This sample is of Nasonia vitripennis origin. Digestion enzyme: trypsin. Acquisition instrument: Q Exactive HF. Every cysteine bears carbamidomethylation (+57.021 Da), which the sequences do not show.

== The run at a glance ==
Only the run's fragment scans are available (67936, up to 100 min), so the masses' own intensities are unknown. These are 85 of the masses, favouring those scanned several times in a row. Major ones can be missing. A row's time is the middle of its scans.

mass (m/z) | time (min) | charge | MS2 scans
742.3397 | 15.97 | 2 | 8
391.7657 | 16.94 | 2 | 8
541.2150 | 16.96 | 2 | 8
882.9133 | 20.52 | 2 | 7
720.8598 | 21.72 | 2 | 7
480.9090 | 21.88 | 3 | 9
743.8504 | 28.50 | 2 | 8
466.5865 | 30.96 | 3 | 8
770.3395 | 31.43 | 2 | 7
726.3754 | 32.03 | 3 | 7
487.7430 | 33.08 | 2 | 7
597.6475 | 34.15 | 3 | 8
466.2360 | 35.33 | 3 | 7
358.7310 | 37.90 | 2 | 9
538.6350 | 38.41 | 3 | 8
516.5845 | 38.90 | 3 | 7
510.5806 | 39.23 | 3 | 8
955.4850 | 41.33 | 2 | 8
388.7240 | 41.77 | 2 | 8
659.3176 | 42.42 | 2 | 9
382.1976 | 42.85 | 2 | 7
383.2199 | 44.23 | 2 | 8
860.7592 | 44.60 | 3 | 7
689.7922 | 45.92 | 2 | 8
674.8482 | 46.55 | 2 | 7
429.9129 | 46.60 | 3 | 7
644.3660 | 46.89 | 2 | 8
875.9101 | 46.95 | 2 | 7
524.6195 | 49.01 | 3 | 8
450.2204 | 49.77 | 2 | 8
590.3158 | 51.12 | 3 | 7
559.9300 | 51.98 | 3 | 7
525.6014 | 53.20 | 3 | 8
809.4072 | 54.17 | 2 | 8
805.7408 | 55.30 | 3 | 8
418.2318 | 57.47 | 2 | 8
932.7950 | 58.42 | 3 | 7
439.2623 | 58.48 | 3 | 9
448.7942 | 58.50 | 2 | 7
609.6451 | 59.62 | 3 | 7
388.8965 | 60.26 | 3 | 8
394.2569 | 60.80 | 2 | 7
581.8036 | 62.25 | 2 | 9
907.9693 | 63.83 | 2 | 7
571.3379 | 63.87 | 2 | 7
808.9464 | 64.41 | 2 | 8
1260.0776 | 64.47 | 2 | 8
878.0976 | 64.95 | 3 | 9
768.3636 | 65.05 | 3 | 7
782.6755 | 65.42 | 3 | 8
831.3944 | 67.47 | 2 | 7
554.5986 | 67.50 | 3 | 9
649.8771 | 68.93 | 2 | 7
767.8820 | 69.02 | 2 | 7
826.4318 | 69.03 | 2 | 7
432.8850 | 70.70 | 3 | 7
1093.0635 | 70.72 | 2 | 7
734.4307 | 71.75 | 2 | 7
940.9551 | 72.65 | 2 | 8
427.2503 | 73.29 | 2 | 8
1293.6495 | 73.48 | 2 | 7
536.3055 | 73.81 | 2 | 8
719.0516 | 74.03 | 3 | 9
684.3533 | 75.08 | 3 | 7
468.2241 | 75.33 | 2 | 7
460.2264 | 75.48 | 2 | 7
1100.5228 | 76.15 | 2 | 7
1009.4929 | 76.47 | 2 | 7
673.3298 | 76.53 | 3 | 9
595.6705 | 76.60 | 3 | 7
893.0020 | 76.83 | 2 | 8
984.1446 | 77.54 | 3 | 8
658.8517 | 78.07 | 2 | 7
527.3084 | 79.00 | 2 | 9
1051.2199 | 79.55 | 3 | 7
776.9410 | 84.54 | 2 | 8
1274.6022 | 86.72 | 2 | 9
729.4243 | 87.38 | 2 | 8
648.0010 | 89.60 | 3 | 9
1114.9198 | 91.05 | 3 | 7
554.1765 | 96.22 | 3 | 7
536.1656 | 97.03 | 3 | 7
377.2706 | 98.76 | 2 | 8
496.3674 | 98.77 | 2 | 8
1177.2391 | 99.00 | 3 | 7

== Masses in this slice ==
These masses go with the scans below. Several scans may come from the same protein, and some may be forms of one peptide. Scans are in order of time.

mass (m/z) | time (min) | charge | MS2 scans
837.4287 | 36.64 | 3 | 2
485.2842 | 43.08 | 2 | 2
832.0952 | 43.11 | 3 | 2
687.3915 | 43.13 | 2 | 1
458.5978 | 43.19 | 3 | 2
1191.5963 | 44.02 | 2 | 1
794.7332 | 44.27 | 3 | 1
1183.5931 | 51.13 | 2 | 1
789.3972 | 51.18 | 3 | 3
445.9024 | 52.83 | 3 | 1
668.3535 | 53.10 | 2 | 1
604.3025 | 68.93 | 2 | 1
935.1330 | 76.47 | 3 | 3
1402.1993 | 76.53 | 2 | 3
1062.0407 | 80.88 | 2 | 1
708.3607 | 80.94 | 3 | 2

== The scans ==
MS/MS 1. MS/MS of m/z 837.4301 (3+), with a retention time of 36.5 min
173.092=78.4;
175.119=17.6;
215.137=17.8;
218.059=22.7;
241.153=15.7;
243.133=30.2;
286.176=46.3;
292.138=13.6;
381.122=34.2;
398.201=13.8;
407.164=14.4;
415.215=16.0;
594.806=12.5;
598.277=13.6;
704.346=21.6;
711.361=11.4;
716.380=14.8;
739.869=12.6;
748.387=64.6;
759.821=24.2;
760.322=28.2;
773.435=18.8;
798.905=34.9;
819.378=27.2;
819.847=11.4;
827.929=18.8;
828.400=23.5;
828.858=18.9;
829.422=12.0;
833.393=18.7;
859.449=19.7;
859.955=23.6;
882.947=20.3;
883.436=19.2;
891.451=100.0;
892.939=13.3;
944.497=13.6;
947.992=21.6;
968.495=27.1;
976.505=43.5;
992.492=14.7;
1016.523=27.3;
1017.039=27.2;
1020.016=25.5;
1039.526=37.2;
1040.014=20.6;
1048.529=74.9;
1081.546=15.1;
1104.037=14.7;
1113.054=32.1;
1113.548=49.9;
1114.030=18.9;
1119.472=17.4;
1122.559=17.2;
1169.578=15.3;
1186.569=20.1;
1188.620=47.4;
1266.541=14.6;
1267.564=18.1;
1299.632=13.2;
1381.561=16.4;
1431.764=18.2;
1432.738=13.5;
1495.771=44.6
Putative peptide: TALEGSGLGQTPVIM[+15.9949]AGNHEQQKK - 99%
From: Medium-chain specific acyl-CoA dehydrogenase, mitochondrial (100114108, A0A7M7QWU1)
Annotation: b2 173.092 | int. LE-CO 215.137 | int. LE 243.133 | b3 286.176 | b4 415.215 | b7-H2O 598.277 | b8-H2O 711.361 | y13-NH3++ 739.869 | y13++ 748.387 | y14++ 798.905 | y16-CH4SO++ 859.449 | y16-CH4SO++ isotope 859.955 | y16-NH3++ 882.947 | y16++ 891.451 | y17++ 947.992 | y8 968.495 | y18++ 976.505 | y19++ 1020.016 | y9 1039.526 | y20-NH3++ 1040.014 | y20++ 1048.529 | y21-H2O++ 1104.037 | y21++ 1113.054 | y21++ isotope 1113.548 | y10-CH4SO 1122.559 | y22++ 1169.578 | y10 1186.569 | y11 1299.632 | y13-CH4SO 1431.764 | y13 1495.771

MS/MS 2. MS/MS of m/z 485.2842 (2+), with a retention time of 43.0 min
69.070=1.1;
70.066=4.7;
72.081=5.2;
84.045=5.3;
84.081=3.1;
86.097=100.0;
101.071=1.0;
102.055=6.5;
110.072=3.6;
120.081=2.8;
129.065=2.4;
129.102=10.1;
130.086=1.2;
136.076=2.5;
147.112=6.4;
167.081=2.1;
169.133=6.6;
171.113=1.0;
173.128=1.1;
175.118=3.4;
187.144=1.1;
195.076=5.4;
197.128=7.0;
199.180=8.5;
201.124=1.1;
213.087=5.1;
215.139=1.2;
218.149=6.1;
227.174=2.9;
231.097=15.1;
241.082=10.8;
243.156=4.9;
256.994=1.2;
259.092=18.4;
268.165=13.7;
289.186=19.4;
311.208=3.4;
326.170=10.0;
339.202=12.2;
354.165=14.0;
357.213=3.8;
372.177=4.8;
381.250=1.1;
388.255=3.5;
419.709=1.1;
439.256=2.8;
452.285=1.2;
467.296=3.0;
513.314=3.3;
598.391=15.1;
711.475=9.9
Putative peptide: EEIIPVAAK - 99%
From: Medium-chain specific acyl-CoA dehydrogenase, mitochondrial (100114108, A0A7M7QWU1)
Annotation: immonium P 70.066 | immonium V 72.081 | immonium E-H2O 84.045 | immonium K-NH3 84.081 | immonium L/I 86.097 | a1 102.055 | y1-H2O 129.102 | y1-NH3 130.086 | y1 147.112 | int. PV-CO 169.133 | int. VA 171.113 | int. PV 197.128 | int. II-CO 199.180 | y2-NH3 201.124 | y2 218.149 | int. II 227.174 | a2 231.097 | b2-H2O 241.082 | y5++ 243.156 | b2 259.092 | int. PVA 268.165 | y3 289.186 | int. PVAA 339.202 | b3-H2O 354.165 | b3 372.177 | int. IPVA 381.250 | y4 388.255 | y6 598.391 | y7 711.475

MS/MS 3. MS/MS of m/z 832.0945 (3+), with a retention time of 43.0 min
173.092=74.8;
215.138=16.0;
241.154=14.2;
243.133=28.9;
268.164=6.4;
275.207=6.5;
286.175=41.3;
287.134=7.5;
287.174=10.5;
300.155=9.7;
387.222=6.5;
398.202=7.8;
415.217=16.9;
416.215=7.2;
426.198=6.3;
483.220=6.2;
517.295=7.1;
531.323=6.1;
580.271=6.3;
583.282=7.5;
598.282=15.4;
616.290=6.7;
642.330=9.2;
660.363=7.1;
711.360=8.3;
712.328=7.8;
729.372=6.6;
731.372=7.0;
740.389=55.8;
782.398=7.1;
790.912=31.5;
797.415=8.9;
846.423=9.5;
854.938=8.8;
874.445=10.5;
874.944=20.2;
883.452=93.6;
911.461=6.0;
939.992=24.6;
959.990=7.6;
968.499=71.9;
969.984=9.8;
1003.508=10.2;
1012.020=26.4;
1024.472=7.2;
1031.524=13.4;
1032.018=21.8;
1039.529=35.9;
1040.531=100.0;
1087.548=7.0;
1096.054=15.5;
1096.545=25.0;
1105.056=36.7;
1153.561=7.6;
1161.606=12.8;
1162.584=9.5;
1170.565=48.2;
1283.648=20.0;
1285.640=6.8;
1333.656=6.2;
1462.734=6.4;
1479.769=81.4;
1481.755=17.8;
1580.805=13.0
Compared with scan 1, this peptide measures about 16.01 Da lighter. The peaks in common include scan 1's b2, b3, b4 and y9. Moved by the same mass, divided by the ion's charge: that scan's y10 to 1170.565, y11 to 1283.648, y13 to 1479.769, y13++ to 740.389, y14++ to 790.912.
Putative peptide: TALEGSGLGQTPVIMAGNHEQQKK - 99%
From: Medium-chain specific acyl-CoA dehydrogenase, mitochondrial (100114108, A0A7M7QWU1)
Annotation: b2 173.092 | int. LE-CO 215.138 | int. LE 243.133 | b3-H2O 268.164 | y2 275.207 | b3 286.175 | int. GQT 287.134 | int. LEG 300.155 | a4 387.222 | b4 415.217 | y4 531.323 | b7-H2O 598.282 | b7 616.290 | y11++ 642.330 | y5 660.363 | b8-H2O 711.360 | b8 729.372 | y13++ 740.389 | y14-NH3++ 782.398 | y14++ 790.912 | y15-NH3++ 846.423 | y15++ 854.938 | y16-H2O++ 874.445 | y16-NH3++ 874.944 | y16++ 883.452 | y7 911.461 | y17++ 939.992 | y18-NH3++ 959.990 | y19-NH3++ 1003.508 | y19++ 1012.020 | y20-H2O++ 1031.524 | y20-NH3++ 1032.018 | y9 1039.529 | y20++ 1040.531 | y21-H2O++ 1096.054 | y21-NH3++ 1096.545 | y21++ 1105.056 | y10 1170.565 | y11 1283.648 | y13-NH3 1462.734 | y13 1479.769 | y14 1580.805

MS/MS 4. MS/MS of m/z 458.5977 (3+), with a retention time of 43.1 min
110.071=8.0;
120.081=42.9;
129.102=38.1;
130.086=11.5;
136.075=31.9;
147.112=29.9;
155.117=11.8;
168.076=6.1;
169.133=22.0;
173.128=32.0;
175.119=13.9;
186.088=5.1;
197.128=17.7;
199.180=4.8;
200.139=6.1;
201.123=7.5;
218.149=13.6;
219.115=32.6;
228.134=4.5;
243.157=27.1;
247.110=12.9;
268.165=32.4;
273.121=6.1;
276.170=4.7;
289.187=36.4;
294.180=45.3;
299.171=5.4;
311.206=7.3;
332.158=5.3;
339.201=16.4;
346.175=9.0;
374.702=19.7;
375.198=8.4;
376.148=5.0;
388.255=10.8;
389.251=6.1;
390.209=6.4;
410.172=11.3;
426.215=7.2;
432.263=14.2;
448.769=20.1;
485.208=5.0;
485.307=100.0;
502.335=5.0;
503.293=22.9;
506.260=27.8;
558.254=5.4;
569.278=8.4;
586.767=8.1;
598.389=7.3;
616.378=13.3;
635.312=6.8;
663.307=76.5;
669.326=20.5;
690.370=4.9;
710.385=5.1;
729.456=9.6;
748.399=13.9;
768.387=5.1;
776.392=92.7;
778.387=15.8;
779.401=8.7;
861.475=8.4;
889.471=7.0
Against scan 2, this peptide measures about 404.22 Da heavier. The peaks in common include that scan's y1, y2, y3, y4, y5++ and y6. Moved by the same mass: scan 2's b2 to 663.307 (b5 here), b3 to 776.392 (b6 here).
Putative peptide: FTREEIIPVAAK - 99%
From: Medium-chain specific acyl-CoA dehydrogenase, mitochondrial (100114108, A0A7M7QWU1)
Annotation: immonium F 120.081 | y1-H2O 129.102 | y1-NH3 130.086 | y1 147.112 | int. PV-CO 169.133 | int. PV 197.128 | y2-H2O 200.139 | y2-NH3 201.123 | y2 218.149 | y5++ 243.157 | int. PVA 268.165 | y3 289.187 | b5++ 332.158 | int. PVAA 339.201 | y4 388.255 | y5 485.307 | y6 598.389 | a5 635.312 | b5 663.307 | a6 748.399 | b6 776.392 | a7 861.475 | b7 889.471

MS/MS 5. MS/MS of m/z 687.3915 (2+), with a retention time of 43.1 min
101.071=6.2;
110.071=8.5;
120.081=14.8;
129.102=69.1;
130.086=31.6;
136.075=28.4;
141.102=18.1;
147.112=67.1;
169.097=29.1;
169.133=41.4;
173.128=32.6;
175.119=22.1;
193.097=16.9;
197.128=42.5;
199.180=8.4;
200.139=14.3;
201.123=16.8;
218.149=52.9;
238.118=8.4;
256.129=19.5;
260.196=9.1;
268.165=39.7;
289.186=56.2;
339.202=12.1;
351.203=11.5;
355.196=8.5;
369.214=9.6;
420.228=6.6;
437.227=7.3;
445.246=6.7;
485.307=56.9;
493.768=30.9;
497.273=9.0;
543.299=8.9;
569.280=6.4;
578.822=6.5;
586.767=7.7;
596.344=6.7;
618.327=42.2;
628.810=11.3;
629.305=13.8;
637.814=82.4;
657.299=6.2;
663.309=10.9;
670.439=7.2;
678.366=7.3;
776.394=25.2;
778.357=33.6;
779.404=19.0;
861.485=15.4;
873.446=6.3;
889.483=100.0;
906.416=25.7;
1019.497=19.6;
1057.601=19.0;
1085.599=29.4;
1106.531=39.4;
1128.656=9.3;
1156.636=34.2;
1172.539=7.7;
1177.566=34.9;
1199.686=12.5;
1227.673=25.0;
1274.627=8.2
The same neutral mass as scan 4, at another charge and at about the same time. The peaks in common include scan 4's b5, b6, b7, y1, y2, y3 and y5.
Putative peptide: FTREEIIPVAAK - 99%
From: Medium-chain specific acyl-CoA dehydrogenase, mitochondrial (100114108, A0A7M7QWU1)
Annotation: immonium F 120.081 | y1-H2O 129.102 | y1-NH3 130.086 | y1 147.112 | y2-H2O 200.139 | y2-NH3 201.123 | y2 218.149 | int. PVA 268.165 | y3 289.186 | int. PVAA 339.202 | b7++ 445.246 | y5 485.307 | b8++ 493.768 | b9++ 543.299 | b10++ 578.822 | b5 663.309 | b6 776.394 | a7 861.485 | b7 889.483 | a9 1057.601 | b9 1085.599 | b10 1156.636 | b11 1227.673

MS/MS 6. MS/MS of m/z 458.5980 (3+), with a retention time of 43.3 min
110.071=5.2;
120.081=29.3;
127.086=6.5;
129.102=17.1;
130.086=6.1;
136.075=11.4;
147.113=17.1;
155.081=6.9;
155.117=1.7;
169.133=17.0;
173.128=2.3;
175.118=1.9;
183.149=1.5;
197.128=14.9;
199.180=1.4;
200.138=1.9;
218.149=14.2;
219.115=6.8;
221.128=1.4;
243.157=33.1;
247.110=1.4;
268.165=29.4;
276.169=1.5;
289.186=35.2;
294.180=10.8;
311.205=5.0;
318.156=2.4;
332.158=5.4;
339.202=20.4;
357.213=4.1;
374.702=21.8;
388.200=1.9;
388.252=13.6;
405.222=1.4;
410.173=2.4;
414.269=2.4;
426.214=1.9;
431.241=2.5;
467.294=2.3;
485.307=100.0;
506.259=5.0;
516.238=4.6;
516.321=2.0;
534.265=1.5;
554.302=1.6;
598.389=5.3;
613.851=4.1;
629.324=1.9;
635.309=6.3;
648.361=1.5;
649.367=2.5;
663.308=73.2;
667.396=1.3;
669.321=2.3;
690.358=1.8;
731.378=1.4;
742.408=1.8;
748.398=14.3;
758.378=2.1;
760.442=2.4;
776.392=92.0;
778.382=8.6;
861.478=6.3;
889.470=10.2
Same precursor as scan 4 and at about the same time. The peaks in common include that scan's b7, y1, y2, y3, y4, y5, y5++ and y6.
Putative peptide: FTREEIIPVAAK - 99%
From: Medium-chain specific acyl-CoA dehydrogenase, mitochondrial (100114108, A0A7M7QWU1)
Annotation: immonium F 120.081 | y1-H2O 129.102 | y1-NH3 130.086 | y1 147.113 | int. PV-CO 169.133 | int. PV 197.128 | y2-H2O 200.138 | y2 218.149 | a2 221.128 | y5++ 243.157 | int. PVA 268.165 | y3 289.186 | b5++ 332.158 | int. PVAA 339.202 | b3-NH3 388.200 | y4 388.252 | b3 405.222 | y5 485.307 | int. TREE 516.238 | b4 534.265 | y6 598.389 | y11++ 613.851 | a5 635.309 | b5 663.308 | a6 748.398 | b6-H2O 758.378 | b6 776.392 | a7 861.478 | b7 889.470

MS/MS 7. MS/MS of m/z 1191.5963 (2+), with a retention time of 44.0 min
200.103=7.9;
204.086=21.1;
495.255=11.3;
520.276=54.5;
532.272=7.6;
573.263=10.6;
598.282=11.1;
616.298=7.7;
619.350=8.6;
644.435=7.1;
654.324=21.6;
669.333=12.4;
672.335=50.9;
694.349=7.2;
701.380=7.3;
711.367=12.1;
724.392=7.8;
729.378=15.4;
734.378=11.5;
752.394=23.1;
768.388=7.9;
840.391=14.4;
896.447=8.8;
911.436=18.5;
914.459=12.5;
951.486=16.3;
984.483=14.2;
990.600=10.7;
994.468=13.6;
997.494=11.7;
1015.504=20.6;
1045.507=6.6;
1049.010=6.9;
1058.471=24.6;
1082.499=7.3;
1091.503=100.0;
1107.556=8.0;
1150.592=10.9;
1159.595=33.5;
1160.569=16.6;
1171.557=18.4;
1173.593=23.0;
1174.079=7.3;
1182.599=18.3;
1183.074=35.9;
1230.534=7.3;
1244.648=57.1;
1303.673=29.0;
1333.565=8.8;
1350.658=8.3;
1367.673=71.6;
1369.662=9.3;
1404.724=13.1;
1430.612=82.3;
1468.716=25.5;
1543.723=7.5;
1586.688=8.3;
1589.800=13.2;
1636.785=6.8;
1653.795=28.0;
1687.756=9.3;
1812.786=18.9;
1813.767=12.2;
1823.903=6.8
Compared with scan 1, this peptide measures about 128.09 Da lighter. Moved by the same mass: scan 1's y8 to 840.391 (y7 here), y9 to 911.436 (y8 here), y10 to 1058.471 (y9 here), y11 to 1171.557 (y10 here), y13 to 1367.673 (y12 here).
Putative peptide: TALEGSGLGQTPVIM[+15.9949]AGNHEQQK - 90%
From: Medium-chain specific acyl-CoA dehydrogenase, mitochondrial (100114108, A0A7M7QWU1)
Annotation: y4 532.272 | b7-H2O 598.282 | b7 616.298 | y5 669.333 | a8 701.380 | b8-H2O 711.367 | b8 729.378 | b9-H2O 768.388 | y7 840.391 | b10-H2O 896.447 | y8 911.436 | b10 914.459 | y19++ 984.483 | y9-CH4SO 994.468 | b11-H2O 997.494 | b11 1015.504 | b21-H2O++ 1045.507 | y20++ 1049.010 | y9 1058.471 | y10-CH4SO 1107.556 | p-CH4SO++ 1159.595 | y10 1171.557 | p-H2O++ 1182.599 | p-NH3++ 1183.074 | y12-CH4SO 1303.673 | y12-NH3 1350.658 | y12 1367.673 | y13-CH4SO 1404.724 | y13 1468.716 | y15-CH4SO 1589.800 | y15-NH3 1636.785 | y15 1653.795 | y17 1823.903

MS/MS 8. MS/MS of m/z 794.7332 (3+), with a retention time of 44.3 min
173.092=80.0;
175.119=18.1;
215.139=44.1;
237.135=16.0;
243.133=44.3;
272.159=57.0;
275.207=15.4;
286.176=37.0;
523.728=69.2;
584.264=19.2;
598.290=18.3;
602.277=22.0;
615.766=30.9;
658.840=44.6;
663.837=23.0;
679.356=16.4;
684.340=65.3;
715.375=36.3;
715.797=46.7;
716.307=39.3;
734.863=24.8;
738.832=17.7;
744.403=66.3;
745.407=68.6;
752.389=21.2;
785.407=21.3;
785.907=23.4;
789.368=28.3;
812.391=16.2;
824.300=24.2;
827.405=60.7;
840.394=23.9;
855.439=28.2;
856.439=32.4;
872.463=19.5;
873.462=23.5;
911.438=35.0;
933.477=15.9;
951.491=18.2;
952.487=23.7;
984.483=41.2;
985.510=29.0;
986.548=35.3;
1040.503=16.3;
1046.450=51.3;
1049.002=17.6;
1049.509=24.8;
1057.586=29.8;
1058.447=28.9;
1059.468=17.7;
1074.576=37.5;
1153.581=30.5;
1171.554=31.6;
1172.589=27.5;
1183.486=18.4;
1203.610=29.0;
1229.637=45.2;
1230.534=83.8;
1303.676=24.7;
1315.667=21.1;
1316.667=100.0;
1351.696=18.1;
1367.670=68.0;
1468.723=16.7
The same neutral mass as scan 7, at another charge and at about the same time. The peaks in common include that scan's y7, y8, y10, y12, y13, y19++ and y20++.
Putative peptide: TALEGSGLGQTPVIM[+15.9949]AGNHEQQK - 90%
From: Medium-chain specific acyl-CoA dehydrogenase, mitochondrial (100114108, A0A7M7QWU1)
Annotation: b2 173.092 | b3 286.176 | y12++ 684.340 | y13++ 734.863 | y15++ 827.405 | y7 840.394 | y8 911.438 | y19-CH4SO++ 952.487 | y19++ 984.483 | y20++ 1049.002 | y20++ isotope 1049.509 | y10 1171.554 | y12-CH4SO 1303.676 | y12 1367.670 | y13 1468.723
Probable second peptide in the scan: SAISGDAIQPDAWKK [z=2] - b3 272.159 | y2 275.207 | b7 602.277 | y6 744.403 | y7 872.463 | y12 1315.667

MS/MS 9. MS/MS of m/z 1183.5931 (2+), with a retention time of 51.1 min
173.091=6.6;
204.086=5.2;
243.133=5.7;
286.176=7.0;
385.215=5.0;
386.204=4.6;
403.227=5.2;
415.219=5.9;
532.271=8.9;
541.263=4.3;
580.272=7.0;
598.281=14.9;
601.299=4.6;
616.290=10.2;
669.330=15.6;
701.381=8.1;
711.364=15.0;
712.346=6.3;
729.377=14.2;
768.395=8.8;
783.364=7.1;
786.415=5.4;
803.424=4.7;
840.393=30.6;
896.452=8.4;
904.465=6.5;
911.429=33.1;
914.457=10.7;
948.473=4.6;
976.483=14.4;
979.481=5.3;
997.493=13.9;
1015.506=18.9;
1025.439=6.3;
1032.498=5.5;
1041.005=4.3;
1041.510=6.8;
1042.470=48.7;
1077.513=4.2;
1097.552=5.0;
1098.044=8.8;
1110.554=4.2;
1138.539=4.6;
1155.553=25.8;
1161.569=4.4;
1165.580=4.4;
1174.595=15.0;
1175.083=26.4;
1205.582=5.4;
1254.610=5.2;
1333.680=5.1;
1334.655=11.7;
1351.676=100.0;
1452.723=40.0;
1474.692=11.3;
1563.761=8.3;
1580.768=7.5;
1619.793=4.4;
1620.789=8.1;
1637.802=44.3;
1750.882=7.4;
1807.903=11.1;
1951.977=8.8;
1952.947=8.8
Against scan 8, this peptide measures about 16.01 Da lighter. Recurring here: scan 8's b2, b3, y7 and y8. Moved by the same mass, divided by the ion's charge: scan 8's y10 to 1155.553, y12 to 1351.676, y13 to 1452.723, y19++ to 976.483, y20++ to 1041.005.
Putative peptide: TALEGSGLGQTPVIMAGNHEQQK - 99%
From: Medium-chain specific acyl-CoA dehydrogenase, mitochondrial (100114108, A0A7M7QWU1)
Annotation: b2 173.091 | int. LE 243.133 | b3 286.176 | y3-H2O 385.215 | y3-NH3 386.204 | y3 403.227 | b4 415.219 | y4 532.271 | b6-H2O 541.263 | b7-H2O 598.281 | b7 616.290 | y5 669.330 | a8 701.381 | b8-H2O 711.364 | b8 729.377 | b9-H2O 768.395 | y6 783.364 | y7 840.393 | b10-H2O 896.452 | y17++ 904.465 | y8 911.429 | b10 914.457 | y19++ 976.483 | b11-H2O 997.493 | b11 1015.506 | y9-NH3 1025.439 | y20-NH3++ 1032.498 | y20++ 1041.005 | y20++ isotope 1041.510 | y9 1042.470 | y21++ 1097.552 | y21++ isotope 1098.044 | y10-NH3 1138.539 | y10 1155.553 | p-H2O++ 1174.595 | p-NH3++ 1175.083 | y11 1254.610 | y12-H2O 1333.680 | y12-NH3 1334.655 | y12 1351.676 | y13 1452.723 | y14-NH3 1563.761 | y14 1580.768 | y15-H2O 1619.793 | y15-NH3 1620.789 | y15 1637.802 | y16 1750.882 | y17 1807.903 | y19 1951.977

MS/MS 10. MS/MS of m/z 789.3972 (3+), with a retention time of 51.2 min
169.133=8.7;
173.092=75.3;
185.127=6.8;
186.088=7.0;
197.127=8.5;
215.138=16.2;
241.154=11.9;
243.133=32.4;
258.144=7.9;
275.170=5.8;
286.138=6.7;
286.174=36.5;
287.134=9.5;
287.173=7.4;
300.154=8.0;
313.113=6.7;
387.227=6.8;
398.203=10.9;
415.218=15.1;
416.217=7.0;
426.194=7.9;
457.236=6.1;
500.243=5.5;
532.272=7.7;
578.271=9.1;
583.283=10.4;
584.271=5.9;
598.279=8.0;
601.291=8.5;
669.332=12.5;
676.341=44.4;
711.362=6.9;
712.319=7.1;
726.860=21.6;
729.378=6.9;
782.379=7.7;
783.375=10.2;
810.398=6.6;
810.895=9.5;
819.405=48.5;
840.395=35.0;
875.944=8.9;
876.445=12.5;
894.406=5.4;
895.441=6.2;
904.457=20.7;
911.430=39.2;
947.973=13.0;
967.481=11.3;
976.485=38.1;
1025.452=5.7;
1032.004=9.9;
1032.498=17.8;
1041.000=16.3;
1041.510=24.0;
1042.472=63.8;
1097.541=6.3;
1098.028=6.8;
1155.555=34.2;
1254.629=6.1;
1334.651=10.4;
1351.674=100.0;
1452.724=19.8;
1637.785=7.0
Same neutral mass as scan 9, in a different charge state and at about the same time. Shared peaks include scan 9's y11, y12, y13, y15, y17++, y19++, y20++ and y21++.
Putative peptide: TALEGSGLGQTPVIMAGNHEQQK - 99%
From: Medium-chain specific acyl-CoA dehydrogenase, mitochondrial (100114108, A0A7M7QWU1)
Annotation: int. PV-CO 169.133 | b2 173.092 | int. AL 185.127 | int. GQ 186.088 | int. PV 197.127 | int. LE-CO 215.138 | int. LE 243.133 | y2-NH3 258.144 | y2 275.170 | b3 286.174 | int. GQT 287.134 | int. LEG 300.154 | b4 415.218 | y4 532.272 | b7-H2O 598.279 | y5 669.332 | y12++ 676.341 | b8-H2O 711.362 | y13++ 726.860 | b8 729.378 | y14-NH3++ 782.379 | y6 783.375 | y15-H2O++ 810.398 | y15-NH3++ 810.895 | y15++ 819.405 | y7 840.395 | y16++ 875.944 | y16++ isotope 876.445 | y8-NH3 894.406 | y17-H2O++ 895.441 | y17++ 904.457 | y8 911.430 | y18++ 947.973 | y19-H2O++ 967.481 | y19++ 976.485 | y9-NH3 1025.452 | y20-H2O++ 1032.004 | y20-NH3++ 1032.498 | y20++ 1041.000 | y20++ isotope 1041.510 | y9 1042.472 | y21++ 1097.541 | y10 1155.555 | y11 1254.629 | y12-NH3 1334.651 | y12 1351.674 | y13 1452.724 | y15 1637.785

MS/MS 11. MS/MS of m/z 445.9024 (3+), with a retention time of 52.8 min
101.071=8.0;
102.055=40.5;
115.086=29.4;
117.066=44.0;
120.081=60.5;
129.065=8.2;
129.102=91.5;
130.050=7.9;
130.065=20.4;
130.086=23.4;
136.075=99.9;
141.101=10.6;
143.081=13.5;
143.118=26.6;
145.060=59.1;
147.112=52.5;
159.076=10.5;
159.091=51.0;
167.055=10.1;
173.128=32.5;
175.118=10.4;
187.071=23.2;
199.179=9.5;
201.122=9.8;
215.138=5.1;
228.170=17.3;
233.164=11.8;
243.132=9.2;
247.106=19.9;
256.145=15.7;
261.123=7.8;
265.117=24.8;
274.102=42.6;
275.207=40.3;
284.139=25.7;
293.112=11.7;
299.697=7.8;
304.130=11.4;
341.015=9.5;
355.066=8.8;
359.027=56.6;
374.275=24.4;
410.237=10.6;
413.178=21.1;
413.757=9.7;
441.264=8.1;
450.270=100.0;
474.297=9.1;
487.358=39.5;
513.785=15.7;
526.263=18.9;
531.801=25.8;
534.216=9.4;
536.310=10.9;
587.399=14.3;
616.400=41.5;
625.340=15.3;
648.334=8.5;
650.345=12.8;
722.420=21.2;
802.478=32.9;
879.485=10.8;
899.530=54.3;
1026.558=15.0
Putative peptide: SGEYPWEIVKK - 99%
From: Medium-chain specific acyl-CoA dehydrogenase, mitochondrial (100114108, A0A7M7QWU1)
Annotation: immonium E 102.055 | a2 117.066 | y1-H2O 129.102 | y1-NH3 130.086 | immonium Y 136.075 | b2 145.060 | y1 147.112 | int. GE-CO 159.076 | immonium W 159.091 | int. GE 187.071 | int. EI-CO 215.138 | int. VK 228.170 | int. EI 243.132 | int. PW-CO 256.145 | int. YP 261.123 | int. EY-CO 265.117 | b3 274.102 | y2 275.207 | int. PW 284.139 | int. EY 293.112 | y5-H2O++ 299.697 | y3 374.275 | int. PWE 413.178 | y7-H2O++ 441.264 | y7++ 450.270 | y4 487.358 | int. PWEI 526.263 | y8++ 531.801 | b5 534.216 | y5 616.400 | y6 802.478 | y7 899.530

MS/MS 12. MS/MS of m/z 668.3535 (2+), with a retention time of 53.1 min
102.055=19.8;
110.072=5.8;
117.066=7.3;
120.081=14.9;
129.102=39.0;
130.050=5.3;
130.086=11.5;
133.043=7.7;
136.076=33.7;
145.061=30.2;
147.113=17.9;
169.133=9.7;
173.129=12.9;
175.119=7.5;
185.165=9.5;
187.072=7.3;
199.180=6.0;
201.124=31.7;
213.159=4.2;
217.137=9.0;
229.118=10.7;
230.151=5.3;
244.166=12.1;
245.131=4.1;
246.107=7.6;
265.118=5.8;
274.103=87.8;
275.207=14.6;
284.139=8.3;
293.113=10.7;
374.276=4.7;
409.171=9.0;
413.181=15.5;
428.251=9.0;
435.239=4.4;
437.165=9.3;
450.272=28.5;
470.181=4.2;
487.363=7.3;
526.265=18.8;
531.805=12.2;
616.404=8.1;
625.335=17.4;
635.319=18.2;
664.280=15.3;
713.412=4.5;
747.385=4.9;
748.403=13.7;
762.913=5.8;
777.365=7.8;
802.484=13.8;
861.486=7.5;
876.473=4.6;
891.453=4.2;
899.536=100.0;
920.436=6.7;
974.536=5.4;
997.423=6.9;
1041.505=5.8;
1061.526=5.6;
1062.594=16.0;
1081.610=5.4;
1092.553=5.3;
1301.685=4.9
The same neutral mass as scan 11, in a different charge state and at about the same time. Recurring here: that scan's y2, y3, y4, y5, y6, y7, y7++ and y8++.
Putative peptide: SGEYPWEIVKK - 99%
From: Medium-chain specific acyl-CoA dehydrogenase, mitochondrial (100114108, A0A7M7QWU1)
Annotation: immonium E 102.055 | a2 117.066 | y1-H2O 129.102 | y1-NH3 130.086 | immonium Y 136.076 | b2 145.061 | y1 147.113 | int. IV-CO 185.165 | int. GE 187.072 | int. IV 213.159 | a3 246.107 | int. EY-CO 265.118 | b3 274.103 | y2 275.207 | int. PW 284.139 | int. EY 293.113 | y3 374.276 | a4 409.171 | int. PWE 413.181 | b4 437.165 | y7++ 450.272 | y4 487.363 | int. PWEI 526.265 | y8++ 531.805 | y5 616.404 | int. PWEIV 625.335 | y6 802.484 | y7 899.536 | y8 1062.594
Probable second peptide in the scan: DIITKEPEDVLIAECKK [z=3] - b2 229.118 | y3 435.239 | y5 635.319 | y6 748.403 | y7 861.486 | b9 1041.505 | y11 1301.685

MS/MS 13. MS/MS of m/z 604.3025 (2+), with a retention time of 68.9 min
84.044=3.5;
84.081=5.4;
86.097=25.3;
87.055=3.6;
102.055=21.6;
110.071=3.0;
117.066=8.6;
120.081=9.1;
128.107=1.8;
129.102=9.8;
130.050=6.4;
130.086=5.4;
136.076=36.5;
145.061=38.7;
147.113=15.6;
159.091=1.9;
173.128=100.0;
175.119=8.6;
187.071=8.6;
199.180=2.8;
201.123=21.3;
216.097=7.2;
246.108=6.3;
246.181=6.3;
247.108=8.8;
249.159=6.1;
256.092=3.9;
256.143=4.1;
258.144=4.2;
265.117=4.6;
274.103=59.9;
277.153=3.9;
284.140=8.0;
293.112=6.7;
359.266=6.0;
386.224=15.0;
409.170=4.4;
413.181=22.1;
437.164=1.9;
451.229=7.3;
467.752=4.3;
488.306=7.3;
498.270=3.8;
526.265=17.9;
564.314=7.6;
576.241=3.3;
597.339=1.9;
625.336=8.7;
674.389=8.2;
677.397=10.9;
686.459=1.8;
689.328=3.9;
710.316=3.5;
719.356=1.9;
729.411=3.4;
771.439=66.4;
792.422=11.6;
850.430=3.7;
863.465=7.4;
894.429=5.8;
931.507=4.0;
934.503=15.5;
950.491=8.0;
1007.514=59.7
Relative to scan 11, this peptide measures about 128.09 Da lighter. Recurring here: that scan's b2, b3 and y1. Moved by the same mass: that scan's y3 to 246.181 (y2 here), y4 to 359.266 (y3 here), y5 to 488.306 (y4 here), y6 to 674.389 (y5 here), y7 to 771.439 (y6 here).
Putative peptide: SGEYPWEIVK - 99%
From: Medium-chain specific acyl-CoA dehydrogenase, mitochondrial (100114108, A0A7M7QWU1)
Annotation: immonium E-H2O 84.044 | immonium K-NH3 84.081 | immonium L/I 86.097 | immonium E 102.055 | a2 117.066 | y1-H2O 129.102 | y1-NH3 130.086 | immonium Y 136.076 | b2 145.061 | y1 147.113 | immonium W 159.091 | int. GE 187.071 | a3 246.108 | y2 246.181 | b3-H2O 256.092 | int. PW-CO 256.143 | int. EY-CO 265.117 | b3 274.103 | int. PW 284.140 | int. EY 293.112 | y3 359.266 | y6++ 386.224 | a4 409.170 | int. PWE 413.181 | b4 437.164 | y7++ 467.752 | y4 488.306 | int. PWEI 526.265 | int. EYPW 576.241 | int. PWEIV 625.336 | y5 674.389 | y6 771.439 | y7 934.503
Probable second peptide in the scan: SIGSADLLFER [z=2] - y1 175.119 | b2 201.123 | b3 258.144 | y3 451.229 | y4 564.314 | y5 677.397 | y6 792.422 | y7 863.465 | y8 950.491 | y9 1007.514

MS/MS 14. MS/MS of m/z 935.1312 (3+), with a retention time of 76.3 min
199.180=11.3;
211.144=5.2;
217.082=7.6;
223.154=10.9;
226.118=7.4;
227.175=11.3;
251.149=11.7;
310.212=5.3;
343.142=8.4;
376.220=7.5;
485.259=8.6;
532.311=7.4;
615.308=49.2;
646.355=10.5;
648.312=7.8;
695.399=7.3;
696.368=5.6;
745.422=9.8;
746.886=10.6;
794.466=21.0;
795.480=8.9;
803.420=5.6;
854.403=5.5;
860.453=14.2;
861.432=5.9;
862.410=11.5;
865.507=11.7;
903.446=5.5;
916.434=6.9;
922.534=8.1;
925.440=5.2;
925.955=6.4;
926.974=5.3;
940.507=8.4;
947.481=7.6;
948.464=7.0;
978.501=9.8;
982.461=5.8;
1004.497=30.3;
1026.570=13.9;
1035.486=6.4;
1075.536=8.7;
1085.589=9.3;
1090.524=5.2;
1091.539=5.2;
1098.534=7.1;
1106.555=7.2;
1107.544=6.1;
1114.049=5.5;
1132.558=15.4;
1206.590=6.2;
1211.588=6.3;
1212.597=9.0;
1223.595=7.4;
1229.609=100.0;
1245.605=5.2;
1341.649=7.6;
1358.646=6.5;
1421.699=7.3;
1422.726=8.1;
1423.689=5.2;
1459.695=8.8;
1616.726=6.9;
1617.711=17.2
Putative peptide: LLEEPLVAGYCVTEPGAGSDVNGVQTK - 99%
From: Medium-chain specific acyl-CoA dehydrogenase, mitochondrial (100114108, A0A7M7QWU1)
Annotation: a2 199.180 | int. PL 211.144 | int. PGA 226.118 | b2 227.175 | int. PLV 310.212 | y3 376.220 | b4 485.259 | y5 532.311 | y13++ 615.308 | y6 646.355 | b6 695.399 | y7 745.422 | b7 794.466 | y8 860.453 | b8 865.507 | b9 922.534 | y9 947.481 | y10 1004.497 | y11 1075.536 | b10 1085.589 | y12 1132.558 | y13-H2O 1211.588 | y13-NH3 1212.597 | y13 1229.609 | b11 1245.605 | y14-NH3 1341.649 | y14 1358.646 | y15 1459.695

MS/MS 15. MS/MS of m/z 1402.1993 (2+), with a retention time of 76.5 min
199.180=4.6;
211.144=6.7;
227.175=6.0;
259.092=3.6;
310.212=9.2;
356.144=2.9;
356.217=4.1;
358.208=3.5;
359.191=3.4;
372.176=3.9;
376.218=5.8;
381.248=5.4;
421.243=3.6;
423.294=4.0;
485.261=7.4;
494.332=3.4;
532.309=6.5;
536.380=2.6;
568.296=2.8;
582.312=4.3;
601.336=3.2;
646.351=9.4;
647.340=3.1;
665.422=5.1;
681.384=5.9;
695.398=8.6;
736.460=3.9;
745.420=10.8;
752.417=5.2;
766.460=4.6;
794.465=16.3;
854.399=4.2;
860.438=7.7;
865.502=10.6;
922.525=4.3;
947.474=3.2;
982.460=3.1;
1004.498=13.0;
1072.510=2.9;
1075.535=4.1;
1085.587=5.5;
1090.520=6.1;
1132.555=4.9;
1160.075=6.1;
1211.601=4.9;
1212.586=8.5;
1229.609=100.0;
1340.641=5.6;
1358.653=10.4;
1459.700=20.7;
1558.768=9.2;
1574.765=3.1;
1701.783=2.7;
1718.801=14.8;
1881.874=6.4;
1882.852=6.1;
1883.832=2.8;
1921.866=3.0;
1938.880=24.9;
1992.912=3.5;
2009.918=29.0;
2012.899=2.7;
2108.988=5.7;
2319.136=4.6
Same neutral mass as scan 14, in a different charge state and at about the same time. Shared peaks include that scan's y8, y9, y10, y11, y12, y13, y14 and y15.
Putative peptide: LLEEPLVAGYCVTEPGAGSDVNGVQTK - 99%
From: Medium-chain specific acyl-CoA dehydrogenase, mitochondrial (100114108, A0A7M7QWU1)
Annotation: a2 199.180 | int. PL 211.144 | b2 227.175 | int. EE 259.092 | int. PLV 310.212 | int. EEP 356.144 | b3 356.217 | y3-H2O 358.208 | y3-NH3 359.191 | int. LEE 372.176 | y3 376.218 | int. PLVA 381.248 | b4 485.261 | y5 532.309 | b5 582.312 | int. PLVAGY 601.336 | y6 646.351 | b6 695.398 | y7 745.420 | b7 794.465 | y8 860.438 | b8 865.502 | b9 922.525 | y9 947.474 | y10 1004.498 | y11 1075.535 | b10 1085.587 | y12 1132.555 | y23++ 1160.075 | y13-H2O 1211.601 | y13-NH3 1212.586 | y13 1229.609 | y14-H2O 1340.641 | y14 1358.653 | y15 1459.700 | y16 1558.768 | b14 1574.765 | y17-NH3 1701.783 | y17 1718.801 | y18 1881.874 | y19-NH3 1921.866 | y19 1938.880 | y20 2009.918 | y21 2108.988 | y23 2319.136

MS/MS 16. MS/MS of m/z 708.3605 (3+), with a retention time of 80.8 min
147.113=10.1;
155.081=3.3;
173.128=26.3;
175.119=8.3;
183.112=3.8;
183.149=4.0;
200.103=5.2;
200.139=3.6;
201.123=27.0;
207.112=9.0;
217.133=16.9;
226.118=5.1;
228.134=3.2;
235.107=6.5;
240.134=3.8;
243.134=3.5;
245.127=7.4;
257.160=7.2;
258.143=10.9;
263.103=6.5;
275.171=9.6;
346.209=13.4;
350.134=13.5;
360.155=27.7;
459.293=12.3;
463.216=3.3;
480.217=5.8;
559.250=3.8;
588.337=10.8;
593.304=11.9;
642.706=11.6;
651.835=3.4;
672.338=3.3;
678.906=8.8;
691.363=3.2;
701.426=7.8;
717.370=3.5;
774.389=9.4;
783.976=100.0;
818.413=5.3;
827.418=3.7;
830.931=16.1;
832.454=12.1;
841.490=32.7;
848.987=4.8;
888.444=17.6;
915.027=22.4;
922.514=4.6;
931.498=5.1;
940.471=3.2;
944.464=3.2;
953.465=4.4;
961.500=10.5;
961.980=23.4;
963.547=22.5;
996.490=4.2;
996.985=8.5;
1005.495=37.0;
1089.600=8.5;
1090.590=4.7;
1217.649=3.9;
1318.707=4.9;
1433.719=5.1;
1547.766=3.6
Putative peptide: ISFDLNDTQKEMLELAQK - 99%
From: Medium-chain specific acyl-CoA dehydrogenase, mitochondrial (100114108, A0A7M7QWU1)
Annotation: y1 147.113 | a2 173.128 | b2-H2O 183.112 | int. AQ 200.103 | int. LN-CO 200.139 | b2 201.123 | int. SF-CO 207.112 | int. LN 228.134 | int. SF 235.107 | int. LE 243.134 | y2-H2O 257.160 | y2-NH3 258.143 | int. FD 263.103 | y2 275.171 | y3 346.209 | int. SFD 350.134 | y4 459.293 | b4 463.216 | y5 588.337 | b6-H2O 672.338 | y6 701.426 | y12++ 717.370 | y13++ 774.389 | y14++ 830.931 | y7 832.454 | y15++ 888.444 | y8-NH3 944.464 | y16-NH3++ 953.465 | y8 961.500 | y16++ 961.980 | y17-H2O++ 996.490 | y17-NH3++ 996.985 | y17++ 1005.495 | y9 1089.600 | y10 1217.649 | y11 1318.707 | y12 1433.719 | y13 1547.766

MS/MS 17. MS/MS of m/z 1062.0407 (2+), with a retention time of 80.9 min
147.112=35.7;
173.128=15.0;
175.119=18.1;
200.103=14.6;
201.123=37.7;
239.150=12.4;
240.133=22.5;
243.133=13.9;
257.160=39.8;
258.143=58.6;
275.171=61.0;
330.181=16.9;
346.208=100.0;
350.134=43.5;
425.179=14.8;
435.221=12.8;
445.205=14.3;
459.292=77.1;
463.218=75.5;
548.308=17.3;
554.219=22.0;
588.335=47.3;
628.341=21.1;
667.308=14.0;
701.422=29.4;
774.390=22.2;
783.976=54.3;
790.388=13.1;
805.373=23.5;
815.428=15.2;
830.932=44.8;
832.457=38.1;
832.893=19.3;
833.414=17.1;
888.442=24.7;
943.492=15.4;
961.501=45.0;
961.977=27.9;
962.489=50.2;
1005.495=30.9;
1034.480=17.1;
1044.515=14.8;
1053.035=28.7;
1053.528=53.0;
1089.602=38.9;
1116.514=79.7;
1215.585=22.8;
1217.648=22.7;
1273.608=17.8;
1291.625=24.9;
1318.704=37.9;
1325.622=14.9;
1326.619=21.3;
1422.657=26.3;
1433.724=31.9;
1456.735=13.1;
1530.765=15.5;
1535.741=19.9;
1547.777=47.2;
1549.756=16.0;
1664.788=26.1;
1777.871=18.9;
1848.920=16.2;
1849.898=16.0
The same neutral mass as scan 16, in a different charge state and at about the same time. Recurring here: scan 16's y11, y12, y13, y13++, y14++, y15++, y16++ and y17++.
Putative peptide: ISFDLNDTQKEMLELAQK - 99%
From: Medium-chain specific acyl-CoA dehydrogenase, mitochondrial (100114108, A0A7M7QWU1)
Annotation: y1 147.112 | a2 173.128 | int. AQ 200.103 | b2 201.123 | int. LE 243.133 | y2-H2O 257.160 | y2-NH3 258.143 | y2 275.171 | b3-H2O 330.181 | y3 346.208 | int. SFD 350.134 | a4 435.221 | b4-H2O 445.205 | y4 459.292 | b4 463.218 | y5 588.335 | y6 701.422 | y13++ 774.390 | b7 805.373 | y7-NH3 815.428 | y14++ 830.932 | y7 832.457 | b14++ 832.893 | y15++ 888.442 | y8-H2O 943.492 | y8 961.501 | y16++ 961.977 | y17++ 1005.495 | b9 1034.480 | p-H2O++ 1053.035 | p-NH3++ 1053.528 | y9 1089.602 | y10 1217.648 | b11-H2O 1273.608 | b11 1291.625 | y11 1318.704 | b12 1422.657 | y12 1433.724 | b13 1535.741 | y13 1547.777 | b14 1664.788 | b15 1777.871 | b16 1848.920

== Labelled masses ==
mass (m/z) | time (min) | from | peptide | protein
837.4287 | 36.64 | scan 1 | TALEGSGLGQTPVIM[+15.9949]AGNHEQQKK | Medium-chain specific acyl-CoA dehydrogenase, mitochondrial (A0A7M7QWU1)
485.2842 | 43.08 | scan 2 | EEIIPVAAK | Medium-chain specific acyl-CoA dehydrogenase, mitochondrial (A0A7M7QWU1)
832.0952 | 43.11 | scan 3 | TALEGSGLGQTPVIMAGNHEQQKK | Medium-chain specific acyl-CoA dehydrogenase, mitochondrial (A0A7M7QWU1)
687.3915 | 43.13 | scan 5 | FTREEIIPVAAK | Medium-chain specific acyl-CoA dehydrogenase, mitochondrial (A0A7M7QWU1)
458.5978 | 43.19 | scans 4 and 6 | FTREEIIPVAAK | Medium-chain specific acyl-CoA dehydrogenase, mitochondrial (A0A7M7QWU1)
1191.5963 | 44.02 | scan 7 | TALEGSGLGQTPVIM[+15.9949]AGNHEQQK | Medium-chain specific acyl-CoA dehydrogenase, mitochondrial (A0A7M7QWU1)
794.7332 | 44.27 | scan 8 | TALEGSGLGQTPVIM[+15.9949]AGNHEQQK | Medium-chain specific acyl-CoA dehydrogenase, mitochondrial (A0A7M7QWU1)
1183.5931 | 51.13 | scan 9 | TALEGSGLGQTPVIMAGNHEQQK | Medium-chain specific acyl-CoA dehydrogenase, mitochondrial (A0A7M7QWU1)
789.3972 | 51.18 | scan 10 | TALEGSGLGQTPVIMAGNHEQQK | Medium-chain specific acyl-CoA dehydrogenase, mitochondrial (A0A7M7QWU1)
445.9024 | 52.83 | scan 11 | SGEYPWEIVKK | Medium-chain specific acyl-CoA dehydrogenase, mitochondrial (A0A7M7QWU1)
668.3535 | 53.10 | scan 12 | SGEYPWEIVKK | Medium-chain specific acyl-CoA dehydrogenase, mitochondrial (A0A7M7QWU1)
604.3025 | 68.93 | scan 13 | SGEYPWEIVK | Medium-chain specific acyl-CoA dehydrogenase, mitochondrial (A0A7M7QWU1)
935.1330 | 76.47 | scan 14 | LLEEPLVAGYCVTEPGAGSDVNGVQTK | Medium-chain specific acyl-CoA dehydrogenase, mitochondrial (A0A7M7QWU1)
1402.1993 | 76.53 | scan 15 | LLEEPLVAGYCVTEPGAGSDVNGVQTK | Medium-chain specific acyl-CoA dehydrogenase, mitochondrial (A0A7M7QWU1)
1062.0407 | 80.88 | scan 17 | ISFDLNDTQKEMLELAQK | Medium-chain specific acyl-CoA dehydrogenase, mitochondrial (A0A7M7QWU1)
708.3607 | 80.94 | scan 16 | ISFDLNDTQKEMLELAQK | Medium-chain specific acyl-CoA dehydrogenase, mitochondrial (A0A7M7QWU1)

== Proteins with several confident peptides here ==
- Scans 1, 2, 3, 4, 5, 6, 7, 8, 9, 10, 11, 12, 13, 14, 15, 16 and 17: 8 peptides of Medium-chain specific acyl-CoA dehydrogenase, mitochondrial (100114108, A0A7M7QWU1). These scans cover residues 27-56, 60-70, 111-134 and 139-165 of its 415 residues.